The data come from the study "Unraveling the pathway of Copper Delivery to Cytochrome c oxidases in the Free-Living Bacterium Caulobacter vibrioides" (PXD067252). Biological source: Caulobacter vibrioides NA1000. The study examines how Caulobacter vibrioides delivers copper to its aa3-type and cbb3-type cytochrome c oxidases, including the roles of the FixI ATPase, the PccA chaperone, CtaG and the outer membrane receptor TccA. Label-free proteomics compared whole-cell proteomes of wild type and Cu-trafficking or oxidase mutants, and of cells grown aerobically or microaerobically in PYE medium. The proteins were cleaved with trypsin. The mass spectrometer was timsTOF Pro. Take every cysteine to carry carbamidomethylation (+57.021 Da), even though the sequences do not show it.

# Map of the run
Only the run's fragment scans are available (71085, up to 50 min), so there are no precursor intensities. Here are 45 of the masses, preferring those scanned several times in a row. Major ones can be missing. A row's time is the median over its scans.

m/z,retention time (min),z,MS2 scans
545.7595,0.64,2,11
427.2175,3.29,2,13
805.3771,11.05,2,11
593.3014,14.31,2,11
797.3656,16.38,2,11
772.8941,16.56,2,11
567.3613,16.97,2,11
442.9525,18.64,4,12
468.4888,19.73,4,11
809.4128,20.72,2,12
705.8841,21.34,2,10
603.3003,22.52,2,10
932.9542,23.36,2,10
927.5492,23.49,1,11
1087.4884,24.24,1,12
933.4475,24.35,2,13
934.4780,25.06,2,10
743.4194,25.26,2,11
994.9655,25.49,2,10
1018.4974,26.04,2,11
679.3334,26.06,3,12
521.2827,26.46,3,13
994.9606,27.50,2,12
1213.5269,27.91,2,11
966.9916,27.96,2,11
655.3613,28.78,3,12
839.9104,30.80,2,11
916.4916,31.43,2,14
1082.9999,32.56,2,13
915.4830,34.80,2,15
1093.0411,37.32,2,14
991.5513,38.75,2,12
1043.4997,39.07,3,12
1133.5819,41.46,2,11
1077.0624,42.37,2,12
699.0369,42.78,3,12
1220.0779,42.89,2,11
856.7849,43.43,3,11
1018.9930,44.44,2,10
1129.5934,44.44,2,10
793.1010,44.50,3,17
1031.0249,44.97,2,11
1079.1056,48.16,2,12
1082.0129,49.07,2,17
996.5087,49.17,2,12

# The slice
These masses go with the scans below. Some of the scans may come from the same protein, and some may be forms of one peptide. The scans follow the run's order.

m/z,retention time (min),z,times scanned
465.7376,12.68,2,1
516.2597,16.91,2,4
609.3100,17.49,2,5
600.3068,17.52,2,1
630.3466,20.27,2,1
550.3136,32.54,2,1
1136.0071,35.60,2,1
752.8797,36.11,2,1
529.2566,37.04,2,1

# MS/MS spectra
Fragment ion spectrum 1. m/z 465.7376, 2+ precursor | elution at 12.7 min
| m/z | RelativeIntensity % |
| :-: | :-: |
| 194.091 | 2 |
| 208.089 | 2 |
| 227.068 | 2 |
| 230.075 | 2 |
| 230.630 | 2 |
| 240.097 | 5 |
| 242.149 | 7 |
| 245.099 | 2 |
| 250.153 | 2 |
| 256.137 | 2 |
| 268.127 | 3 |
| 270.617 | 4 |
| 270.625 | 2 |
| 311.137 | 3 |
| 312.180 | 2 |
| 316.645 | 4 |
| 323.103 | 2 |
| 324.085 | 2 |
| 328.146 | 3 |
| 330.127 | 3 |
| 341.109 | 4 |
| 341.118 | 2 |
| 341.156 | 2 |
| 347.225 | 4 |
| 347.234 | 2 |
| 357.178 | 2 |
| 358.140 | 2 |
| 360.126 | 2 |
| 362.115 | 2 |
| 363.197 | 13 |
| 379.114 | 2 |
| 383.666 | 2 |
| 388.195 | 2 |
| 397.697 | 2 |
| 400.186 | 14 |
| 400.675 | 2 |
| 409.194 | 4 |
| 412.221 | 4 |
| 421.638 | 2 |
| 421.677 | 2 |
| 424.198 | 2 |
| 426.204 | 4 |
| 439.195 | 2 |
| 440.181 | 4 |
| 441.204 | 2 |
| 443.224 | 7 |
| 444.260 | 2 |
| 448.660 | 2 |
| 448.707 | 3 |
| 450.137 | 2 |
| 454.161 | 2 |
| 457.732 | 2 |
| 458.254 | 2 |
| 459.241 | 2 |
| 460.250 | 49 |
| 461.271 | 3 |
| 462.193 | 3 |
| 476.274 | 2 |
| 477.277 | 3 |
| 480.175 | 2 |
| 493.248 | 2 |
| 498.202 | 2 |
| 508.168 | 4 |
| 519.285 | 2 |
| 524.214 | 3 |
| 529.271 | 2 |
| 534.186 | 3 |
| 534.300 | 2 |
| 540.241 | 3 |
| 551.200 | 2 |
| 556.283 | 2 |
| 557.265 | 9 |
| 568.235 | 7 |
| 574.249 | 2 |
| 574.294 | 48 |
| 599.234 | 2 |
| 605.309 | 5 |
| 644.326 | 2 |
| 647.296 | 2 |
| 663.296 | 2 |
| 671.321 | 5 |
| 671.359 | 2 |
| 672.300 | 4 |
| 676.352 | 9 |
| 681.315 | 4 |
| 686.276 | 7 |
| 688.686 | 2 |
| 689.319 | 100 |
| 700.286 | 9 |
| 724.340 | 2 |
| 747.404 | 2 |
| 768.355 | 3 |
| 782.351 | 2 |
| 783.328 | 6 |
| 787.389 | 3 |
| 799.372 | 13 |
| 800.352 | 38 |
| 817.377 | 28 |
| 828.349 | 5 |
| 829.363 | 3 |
Peptide candidates:
1) LQDNPSTR | 0.99
From: Large ribosomal subunit protein uL30 (rpmD, B8H4F2)
Ions assigned: int(DN) (230.08), y4++ (230.63), b2 (242.15), b3 (357.18), y3 (363.20), y7-H2O++ (400.19), y7-NH3++ (400.68), y7++ (409.19), y4-NH3 (443.22), y4 (460.25), y5-H2O (556.28), y5-NH3 (557.27), y5 (574.29), y6-NH3 (672.30), y6 (689.32), y7-H2O (799.37), y7-NH3 (800.35), y7 (817.38)

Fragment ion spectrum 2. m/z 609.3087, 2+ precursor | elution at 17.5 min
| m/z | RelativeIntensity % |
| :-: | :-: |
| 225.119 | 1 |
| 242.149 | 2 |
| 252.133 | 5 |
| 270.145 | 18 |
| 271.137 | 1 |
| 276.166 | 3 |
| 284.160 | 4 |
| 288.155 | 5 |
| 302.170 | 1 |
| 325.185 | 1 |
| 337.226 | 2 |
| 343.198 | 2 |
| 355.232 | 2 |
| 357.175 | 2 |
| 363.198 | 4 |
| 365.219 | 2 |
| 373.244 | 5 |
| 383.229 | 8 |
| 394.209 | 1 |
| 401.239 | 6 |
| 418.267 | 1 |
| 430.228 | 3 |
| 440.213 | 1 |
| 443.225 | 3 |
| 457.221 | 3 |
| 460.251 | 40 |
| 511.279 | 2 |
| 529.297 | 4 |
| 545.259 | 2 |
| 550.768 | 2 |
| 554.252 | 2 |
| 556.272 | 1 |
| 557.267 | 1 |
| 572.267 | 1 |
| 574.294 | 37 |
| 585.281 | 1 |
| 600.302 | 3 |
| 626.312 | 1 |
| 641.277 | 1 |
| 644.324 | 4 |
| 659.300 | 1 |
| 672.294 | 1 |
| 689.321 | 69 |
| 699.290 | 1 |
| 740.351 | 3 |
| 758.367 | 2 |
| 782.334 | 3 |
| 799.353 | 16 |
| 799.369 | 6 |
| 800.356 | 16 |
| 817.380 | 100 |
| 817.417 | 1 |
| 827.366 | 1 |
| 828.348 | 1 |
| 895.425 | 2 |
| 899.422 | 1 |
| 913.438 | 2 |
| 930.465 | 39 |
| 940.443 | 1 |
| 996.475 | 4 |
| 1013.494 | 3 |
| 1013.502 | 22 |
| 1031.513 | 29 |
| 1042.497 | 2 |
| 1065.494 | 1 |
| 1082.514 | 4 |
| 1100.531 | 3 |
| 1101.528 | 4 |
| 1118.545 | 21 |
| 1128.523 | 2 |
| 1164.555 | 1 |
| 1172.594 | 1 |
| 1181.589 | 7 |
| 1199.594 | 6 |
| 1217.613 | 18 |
Against scan 1, the neutral mass is about 287.14 Da heavier. The peaks in common include scan 1's y3, y4, y5, y6 and y7. Moved by the same mass: scan 1's b2 to 529.30 (b5 here), b3 to 644.32 (b6 here).
Peptide candidates:
1) VSTLQDNPSTR | 0.99
From: Large ribosomal subunit protein uL30 (rpmD, B8H4F2)
Ions assigned: int(LQ) (242.15), b3-H2O (270.15), y2 (276.17), int(STL-H2O) (284.16), b3 (288.16), int(STL) (302.17), int(TLQ-H2O) (325.19), int(TLQ) (343.20), int(LQD) (357.18), y3 (363.20), a4 (373.24), b4-H2O (383.23), b4 (401.24), int(STLQ) (430.23), y4-NH3 (443.23), y8-NH3++ (457.22), y4 (460.25), b5 (529.30), y10-H2O++ (550.77), y5-NH3 (557.27), y5 (574.29), prec-H2O++ (600.30), b6-H2O (626.31), b6 (644.32), y6-NH3 (672.29), y6 (689.32), b7-H2O (740.35), b7 (758.37), y7-H2O (799.37), y7-NH3 (800.36), y7 (817.38), y8-NH3 (913.44), y8 (930.47), y9-H2O (1013.50), y9 (1031.51), y10-H2O (1100.53), y10 (1118.55), prec (1217.61)

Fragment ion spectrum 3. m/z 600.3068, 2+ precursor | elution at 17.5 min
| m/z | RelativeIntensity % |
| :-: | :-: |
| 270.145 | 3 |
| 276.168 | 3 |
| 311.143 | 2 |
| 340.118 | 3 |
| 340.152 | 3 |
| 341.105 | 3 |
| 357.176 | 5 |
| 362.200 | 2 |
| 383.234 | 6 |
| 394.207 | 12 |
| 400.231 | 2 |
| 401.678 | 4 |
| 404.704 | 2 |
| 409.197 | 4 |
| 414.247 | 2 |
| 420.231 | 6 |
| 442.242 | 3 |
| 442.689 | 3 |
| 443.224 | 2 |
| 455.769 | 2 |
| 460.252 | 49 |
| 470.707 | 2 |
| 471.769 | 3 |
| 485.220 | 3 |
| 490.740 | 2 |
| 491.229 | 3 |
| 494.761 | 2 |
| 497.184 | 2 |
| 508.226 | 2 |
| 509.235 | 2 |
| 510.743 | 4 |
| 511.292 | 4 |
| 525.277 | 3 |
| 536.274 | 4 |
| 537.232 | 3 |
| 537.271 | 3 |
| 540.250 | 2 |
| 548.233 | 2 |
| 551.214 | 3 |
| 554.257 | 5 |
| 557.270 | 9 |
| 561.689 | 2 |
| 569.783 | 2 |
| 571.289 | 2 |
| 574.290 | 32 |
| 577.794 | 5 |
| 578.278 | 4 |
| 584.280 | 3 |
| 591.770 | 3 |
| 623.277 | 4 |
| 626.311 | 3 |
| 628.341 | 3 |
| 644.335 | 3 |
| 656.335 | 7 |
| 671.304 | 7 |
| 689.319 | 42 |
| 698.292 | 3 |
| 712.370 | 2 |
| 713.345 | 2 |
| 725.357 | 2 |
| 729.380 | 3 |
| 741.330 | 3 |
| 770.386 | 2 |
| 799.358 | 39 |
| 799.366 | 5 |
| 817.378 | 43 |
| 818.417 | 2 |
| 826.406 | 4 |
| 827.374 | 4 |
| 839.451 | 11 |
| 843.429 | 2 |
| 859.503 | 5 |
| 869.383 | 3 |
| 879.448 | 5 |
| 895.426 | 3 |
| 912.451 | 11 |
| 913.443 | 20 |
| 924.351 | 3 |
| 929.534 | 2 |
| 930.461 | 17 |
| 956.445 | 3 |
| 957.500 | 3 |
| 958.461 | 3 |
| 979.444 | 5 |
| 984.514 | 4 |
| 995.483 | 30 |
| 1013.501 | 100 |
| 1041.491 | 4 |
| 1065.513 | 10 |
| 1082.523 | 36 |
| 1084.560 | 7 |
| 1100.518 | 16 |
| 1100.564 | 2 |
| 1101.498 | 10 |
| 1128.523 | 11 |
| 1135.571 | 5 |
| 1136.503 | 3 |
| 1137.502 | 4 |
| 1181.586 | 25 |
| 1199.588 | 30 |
Compared with scan 2, the neutral mass is about 18.00 Da lighter. Shared peaks include scan 2's y2, y4, y5, y6, y7 and y8. Shifted by that mass: that scan's b3 to 270.15, b4 to 383.23, b5 to 511.29, b6 to 626.31, y9 to 1013.50.
Peptide candidates:
1) VST(-18.01)LQDNPSTR | 0.90
From: Large ribosomal subunit protein uL30 (rpmD, B8H4F2)
Ions assigned: b3 (270.15), y2 (276.17), int(LQD) (357.18), b4 (383.23), y7++ (409.20), y4-H2O (442.24), y4-NH3 (443.22), y4 (460.25), b5 (511.29), y5-NH3 (557.27), y5 (574.29), b6 (626.31), y6-H2O (671.30), y6 (689.32), y7-H2O (799.37), y7 (817.38), y8-H2O (912.45), y8-NH3 (913.44), y8 (930.46), y9-H2O (995.48), y9 (1013.50), y10-H2O (1082.52), y10 (1100.52)

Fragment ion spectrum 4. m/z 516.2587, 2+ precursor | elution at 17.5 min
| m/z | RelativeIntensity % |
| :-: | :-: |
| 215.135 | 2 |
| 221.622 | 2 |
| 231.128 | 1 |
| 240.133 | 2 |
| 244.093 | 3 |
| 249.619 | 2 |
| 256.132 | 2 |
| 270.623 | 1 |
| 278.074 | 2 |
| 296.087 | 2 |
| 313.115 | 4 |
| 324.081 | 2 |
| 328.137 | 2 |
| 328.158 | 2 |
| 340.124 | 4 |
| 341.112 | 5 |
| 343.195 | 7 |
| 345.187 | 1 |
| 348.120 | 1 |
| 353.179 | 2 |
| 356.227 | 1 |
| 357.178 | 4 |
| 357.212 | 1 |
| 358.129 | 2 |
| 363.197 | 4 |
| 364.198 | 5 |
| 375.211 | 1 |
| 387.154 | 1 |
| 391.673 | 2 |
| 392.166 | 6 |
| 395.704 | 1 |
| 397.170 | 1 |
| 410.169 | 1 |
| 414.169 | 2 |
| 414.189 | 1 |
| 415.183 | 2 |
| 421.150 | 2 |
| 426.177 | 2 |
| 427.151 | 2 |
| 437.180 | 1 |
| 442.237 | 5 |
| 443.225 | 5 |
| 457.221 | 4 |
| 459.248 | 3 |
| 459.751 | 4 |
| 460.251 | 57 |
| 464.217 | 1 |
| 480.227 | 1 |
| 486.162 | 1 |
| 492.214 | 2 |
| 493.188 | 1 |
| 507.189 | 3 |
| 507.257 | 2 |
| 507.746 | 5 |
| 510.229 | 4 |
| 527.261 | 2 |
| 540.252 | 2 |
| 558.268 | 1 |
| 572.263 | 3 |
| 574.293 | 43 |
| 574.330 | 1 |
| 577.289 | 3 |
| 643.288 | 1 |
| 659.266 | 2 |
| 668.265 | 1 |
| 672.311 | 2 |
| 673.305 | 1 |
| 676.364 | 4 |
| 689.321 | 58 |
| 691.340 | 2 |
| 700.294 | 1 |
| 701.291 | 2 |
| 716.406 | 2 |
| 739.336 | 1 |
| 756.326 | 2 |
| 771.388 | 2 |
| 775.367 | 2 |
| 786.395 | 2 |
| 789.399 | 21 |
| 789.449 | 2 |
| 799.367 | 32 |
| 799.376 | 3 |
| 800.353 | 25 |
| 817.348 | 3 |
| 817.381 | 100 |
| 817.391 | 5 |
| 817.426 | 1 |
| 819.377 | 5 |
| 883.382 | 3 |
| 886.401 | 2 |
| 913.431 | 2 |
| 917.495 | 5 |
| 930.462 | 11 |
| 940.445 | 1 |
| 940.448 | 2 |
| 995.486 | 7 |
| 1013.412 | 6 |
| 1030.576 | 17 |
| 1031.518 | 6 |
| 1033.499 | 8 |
Against scan 1, this peptide measures about 101.04 Da heavier. Recurring here: scan 1's y3, y4, y5, y6 and y7. Moved by the same mass: scan 1's b2 to 343.20 (b3 here).
Peptide candidates:
1) TLQDNPSTR | 0.99
From: Large ribosomal subunit protein uL30 (rpmD, B8H4F2)
Ions assigned: b2 (215.14), y4-H2O++ (221.62), int(QD) (244.09), b3 (343.20), y3-H2O (345.19), int(LQD) (357.18), y3 (363.20), y4-H2O (442.24), y4-NH3 (443.23), y8-NH3++ (457.22), y4 (460.25), prec-H2O++ (507.26), prec-NH3++ (507.75), b5 (572.26), y5 (574.29), y6 (689.32), b7-NH3 (739.34), y7-H2O (799.37), y7-NH3 (800.35), y7 (817.38), y8-NH3 (913.43), y8 (930.46)

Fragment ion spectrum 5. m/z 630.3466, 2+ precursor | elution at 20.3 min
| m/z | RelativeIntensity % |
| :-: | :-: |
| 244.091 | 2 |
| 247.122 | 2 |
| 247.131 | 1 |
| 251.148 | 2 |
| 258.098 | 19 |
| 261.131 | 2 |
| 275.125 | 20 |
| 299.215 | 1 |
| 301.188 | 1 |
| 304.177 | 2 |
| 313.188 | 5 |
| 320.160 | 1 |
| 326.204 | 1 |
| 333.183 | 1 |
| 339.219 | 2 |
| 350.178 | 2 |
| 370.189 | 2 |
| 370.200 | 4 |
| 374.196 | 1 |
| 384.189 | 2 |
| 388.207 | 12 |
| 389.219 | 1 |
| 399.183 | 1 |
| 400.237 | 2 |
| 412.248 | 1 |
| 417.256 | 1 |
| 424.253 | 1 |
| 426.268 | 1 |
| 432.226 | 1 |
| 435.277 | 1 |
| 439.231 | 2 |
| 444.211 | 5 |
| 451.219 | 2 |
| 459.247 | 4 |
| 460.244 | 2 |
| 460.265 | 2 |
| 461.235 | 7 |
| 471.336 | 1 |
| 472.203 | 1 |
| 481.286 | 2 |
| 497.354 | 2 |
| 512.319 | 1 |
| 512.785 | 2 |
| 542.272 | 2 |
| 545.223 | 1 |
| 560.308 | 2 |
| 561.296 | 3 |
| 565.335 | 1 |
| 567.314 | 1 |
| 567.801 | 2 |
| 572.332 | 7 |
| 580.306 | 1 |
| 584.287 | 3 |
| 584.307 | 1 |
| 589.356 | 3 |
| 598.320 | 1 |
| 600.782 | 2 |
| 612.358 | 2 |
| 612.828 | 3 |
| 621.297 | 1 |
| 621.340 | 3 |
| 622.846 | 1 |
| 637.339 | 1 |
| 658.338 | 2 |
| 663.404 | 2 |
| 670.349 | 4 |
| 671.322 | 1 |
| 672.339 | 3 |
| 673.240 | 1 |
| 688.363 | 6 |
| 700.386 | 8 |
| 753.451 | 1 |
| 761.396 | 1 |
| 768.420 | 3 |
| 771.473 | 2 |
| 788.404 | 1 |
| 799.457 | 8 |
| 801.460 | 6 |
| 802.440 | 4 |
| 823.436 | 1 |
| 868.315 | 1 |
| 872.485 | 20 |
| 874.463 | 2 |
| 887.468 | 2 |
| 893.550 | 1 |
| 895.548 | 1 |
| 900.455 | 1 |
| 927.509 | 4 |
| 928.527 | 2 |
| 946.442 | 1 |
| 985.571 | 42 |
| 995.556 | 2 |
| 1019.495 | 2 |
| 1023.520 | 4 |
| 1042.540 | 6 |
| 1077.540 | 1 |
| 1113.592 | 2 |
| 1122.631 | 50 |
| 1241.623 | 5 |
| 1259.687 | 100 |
Peptide candidates:
1) HHLALQVQDAK | 0.99
From: FkbM methyltransferase family protein (CCNA_01165, A0A0H3C7G3)
Ions assigned: int(QD) (244.09), a2 (247.13), int(HL) (251.15), b2 (275.13), int(ALQ) (313.19), y3 (333.18), b3-H2O (370.20), b3 (388.21), b7++ (400.24), y4-NH3 (444.21), b4 (459.25), y4 (461.24), y5 (560.31), b5 (572.33), prec-H2O++ (621.34), y6-H2O (670.35), y6 (688.36), b6 (700.39), b7 (799.46), y7 (801.46), y8 (872.49), b8 (927.51), y9 (985.57), b9 (1042.54), b10 (1113.59), y10 (1122.63), prec (1259.69)

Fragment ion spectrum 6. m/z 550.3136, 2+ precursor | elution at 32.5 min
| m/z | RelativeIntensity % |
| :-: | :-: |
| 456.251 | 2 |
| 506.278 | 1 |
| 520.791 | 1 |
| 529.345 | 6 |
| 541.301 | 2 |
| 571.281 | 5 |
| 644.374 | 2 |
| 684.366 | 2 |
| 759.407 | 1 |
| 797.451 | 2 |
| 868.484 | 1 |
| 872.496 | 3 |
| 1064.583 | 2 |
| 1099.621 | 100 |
Peptide candidates:
1) ARLDDLLAGR | 0.99
From: FkbM methyltransferase family protein (CCNA_01165, A0A0H3C7G3)
Ions assigned: b4 (456.25), y9-NH3++ (506.28), y5 (529.35), prec-H2O++ (541.30), b5 (571.28), y6 (644.37), b6 (684.37), y7 (759.41), b7 (797.45), b8 (868.48), y8 (872.50), prec (1099.62)

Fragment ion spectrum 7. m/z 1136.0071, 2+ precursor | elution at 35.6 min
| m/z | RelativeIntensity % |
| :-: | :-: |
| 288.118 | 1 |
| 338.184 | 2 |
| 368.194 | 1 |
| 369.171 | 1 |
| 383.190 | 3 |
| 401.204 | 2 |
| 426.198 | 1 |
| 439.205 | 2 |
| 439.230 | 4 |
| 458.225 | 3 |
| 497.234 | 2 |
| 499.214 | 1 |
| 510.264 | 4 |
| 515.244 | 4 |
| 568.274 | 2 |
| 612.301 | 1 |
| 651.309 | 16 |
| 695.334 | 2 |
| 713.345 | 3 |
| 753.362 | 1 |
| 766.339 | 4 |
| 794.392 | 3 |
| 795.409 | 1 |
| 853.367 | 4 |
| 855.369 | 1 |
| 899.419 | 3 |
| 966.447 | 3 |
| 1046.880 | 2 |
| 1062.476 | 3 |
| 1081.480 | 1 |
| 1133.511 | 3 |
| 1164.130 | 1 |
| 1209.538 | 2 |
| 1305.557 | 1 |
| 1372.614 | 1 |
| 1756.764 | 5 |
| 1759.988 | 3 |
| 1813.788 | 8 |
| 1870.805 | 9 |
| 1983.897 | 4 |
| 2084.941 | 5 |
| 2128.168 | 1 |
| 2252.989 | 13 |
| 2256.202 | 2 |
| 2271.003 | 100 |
Peptide candidates:
1) DATLGGPTGEYAGDLSDPDTYR | 0.99
From: FkbM methyltransferase family protein (CCNA_01165, A0A0H3C7G3)
Ions assigned: b3 (288.12), y2 (338.18), b4-H2O (383.19), b4 (401.20), y3 (439.23), b5 (458.23), b6-H2O (497.23), b6 (515.24), b7 (612.30), y5 (651.31), b8-H2O (695.33), b8 (713.35), y6 (766.34), y7 (853.37), b10 (899.42), y8 (966.45), b11 (1062.48), y9 (1081.48), b12 (1133.51), y11 (1209.54), b14 (1305.56), y12 (1372.61), y16 (1756.76), y17 (1813.79), y18 (1870.81), y19 (1983.90), y20 (2084.94), prec (2271.00)

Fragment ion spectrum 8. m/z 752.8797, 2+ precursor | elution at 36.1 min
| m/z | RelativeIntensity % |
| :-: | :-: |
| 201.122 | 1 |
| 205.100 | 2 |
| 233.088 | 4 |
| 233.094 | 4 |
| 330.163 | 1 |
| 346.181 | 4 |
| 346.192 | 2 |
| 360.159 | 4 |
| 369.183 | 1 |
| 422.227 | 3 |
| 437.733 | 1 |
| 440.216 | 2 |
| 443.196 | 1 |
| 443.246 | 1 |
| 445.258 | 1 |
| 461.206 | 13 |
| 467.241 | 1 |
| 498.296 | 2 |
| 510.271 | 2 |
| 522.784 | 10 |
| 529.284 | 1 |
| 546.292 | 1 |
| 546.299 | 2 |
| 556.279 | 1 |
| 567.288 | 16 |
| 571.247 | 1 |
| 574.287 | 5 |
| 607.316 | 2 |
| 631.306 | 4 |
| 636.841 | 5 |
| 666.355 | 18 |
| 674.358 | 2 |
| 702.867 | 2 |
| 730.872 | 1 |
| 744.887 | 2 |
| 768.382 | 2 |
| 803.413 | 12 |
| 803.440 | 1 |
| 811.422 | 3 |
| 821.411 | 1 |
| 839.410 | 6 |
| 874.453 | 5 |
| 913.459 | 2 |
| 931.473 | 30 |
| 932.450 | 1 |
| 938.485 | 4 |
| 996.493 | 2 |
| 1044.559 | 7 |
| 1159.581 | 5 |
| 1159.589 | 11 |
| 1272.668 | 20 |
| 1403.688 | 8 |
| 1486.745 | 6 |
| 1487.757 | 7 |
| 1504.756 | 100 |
Peptide candidates:
1) TMLDIGAHVGSFTR | 0.99
From: FkbM methyltransferase family protein (CCNA_01165, A0A0H3C7G3)
Ions assigned: a2 (205.10), b2 (233.09), b3 (346.18), int(MLD) (360.16), y8++ (437.73), b4-H2O (443.20), b4 (461.21), y4 (510.27), y10++ (522.78), a5 (546.30), b5-H2O (556.28), y5 (567.29), b5 (574.29), b6 (631.31), y12++ (636.84), y6 (666.36), y7 (803.41), b8-H2O (821.41), b8 (839.41), y8 (874.45), y9-H2O (913.46), y9 (931.47), b9 (938.49), y10 (1044.56), y11 (1159.59), y12 (1272.67), y13 (1403.69), prec (1504.76)

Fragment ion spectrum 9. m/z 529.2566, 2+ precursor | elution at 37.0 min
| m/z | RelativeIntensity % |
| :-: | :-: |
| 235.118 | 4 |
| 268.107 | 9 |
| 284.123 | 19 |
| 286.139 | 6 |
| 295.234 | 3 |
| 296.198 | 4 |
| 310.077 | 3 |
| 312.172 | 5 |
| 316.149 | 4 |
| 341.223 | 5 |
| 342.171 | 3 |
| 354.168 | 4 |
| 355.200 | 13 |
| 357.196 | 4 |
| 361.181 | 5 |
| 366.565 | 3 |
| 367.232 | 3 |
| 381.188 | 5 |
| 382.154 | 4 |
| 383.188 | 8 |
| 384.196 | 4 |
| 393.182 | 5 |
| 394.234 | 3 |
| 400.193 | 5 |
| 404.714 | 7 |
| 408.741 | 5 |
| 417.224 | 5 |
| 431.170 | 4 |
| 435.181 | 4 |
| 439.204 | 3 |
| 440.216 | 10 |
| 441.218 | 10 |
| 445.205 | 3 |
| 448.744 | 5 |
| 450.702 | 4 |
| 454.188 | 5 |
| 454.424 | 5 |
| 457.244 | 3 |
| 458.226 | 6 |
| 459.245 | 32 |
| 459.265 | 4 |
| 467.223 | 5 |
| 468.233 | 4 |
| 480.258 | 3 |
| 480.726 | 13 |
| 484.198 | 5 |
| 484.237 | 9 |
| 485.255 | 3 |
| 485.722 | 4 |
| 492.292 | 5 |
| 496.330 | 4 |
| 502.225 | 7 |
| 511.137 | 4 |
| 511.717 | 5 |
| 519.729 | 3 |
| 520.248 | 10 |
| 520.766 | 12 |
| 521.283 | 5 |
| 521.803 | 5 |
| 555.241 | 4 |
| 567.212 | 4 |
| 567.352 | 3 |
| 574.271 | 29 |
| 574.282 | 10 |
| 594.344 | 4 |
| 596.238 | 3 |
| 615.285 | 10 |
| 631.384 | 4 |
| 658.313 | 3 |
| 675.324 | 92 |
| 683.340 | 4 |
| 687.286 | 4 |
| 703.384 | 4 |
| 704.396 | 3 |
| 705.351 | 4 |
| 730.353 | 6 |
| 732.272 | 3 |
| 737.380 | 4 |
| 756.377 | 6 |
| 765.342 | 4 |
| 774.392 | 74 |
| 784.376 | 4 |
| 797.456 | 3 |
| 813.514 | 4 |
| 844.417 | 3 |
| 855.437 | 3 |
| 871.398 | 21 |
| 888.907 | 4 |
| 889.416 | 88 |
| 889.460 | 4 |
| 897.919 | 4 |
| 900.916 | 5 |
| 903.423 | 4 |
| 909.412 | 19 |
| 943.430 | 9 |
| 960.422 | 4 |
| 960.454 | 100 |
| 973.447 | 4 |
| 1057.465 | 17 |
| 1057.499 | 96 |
Peptide candidates:
1) PADVTDFHR | 0.99
From: FkbM methyltransferase family protein (CCNA_01165, A0A0H3C7G3)
Ions assigned: b3 (284.12), int(ADV) (286.14), y2 (312.17), int(DVT) (316.15), b4 (383.19), y7++ (445.21), y3 (459.25), y8++ (480.73), b5 (484.24), prec-H2O++ (520.25), y4 (574.27), y5 (675.32), y6-H2O (756.38), y6 (774.39), y7-H2O (871.40), y7 (889.42), y8-NH3 (943.43), y8 (960.45), prec (1057.50)

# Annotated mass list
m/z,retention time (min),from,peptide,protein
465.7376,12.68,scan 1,LQDNPSTR,rpmD
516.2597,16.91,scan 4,TLQDNPSTR,rpmD
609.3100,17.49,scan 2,VSTLQDNPSTR,rpmD
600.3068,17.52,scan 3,VST(-18.01)LQDNPSTR,rpmD
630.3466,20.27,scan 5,HHLALQVQDAK,FkbM methyltransferase family protein (A0A0H3C7G3)
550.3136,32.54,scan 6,ARLDDLLAGR,FkbM methyltransferase family protein (A0A0H3C7G3)
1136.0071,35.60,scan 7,DATLGGPTGEYAGDLSDPDTYR,FkbM methyltransferase family protein (A0A0H3C7G3)
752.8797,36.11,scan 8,TMLDIGAHVGSFTR,FkbM methyltransferase family protein (A0A0H3C7G3)
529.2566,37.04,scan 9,PADVTDFHR,FkbM methyltransferase family protein (A0A0H3C7G3)

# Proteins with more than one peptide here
- Scans 1, 2, 3 and 4: 3 peptides of Large ribosomal subunit protein uL30 (rpmD, B8H4F2). These scans cover residues 37-47 of its 61 residues.
- Scans 5, 6, 7, 8 and 9: 5 peptides of FkbM methyltransferase family protein (CCNA_01165, A0A0H3C7G3). These scans cover residues 24-37, 117-126, 186-194, 264-285 and 762-772 of its 812 residues.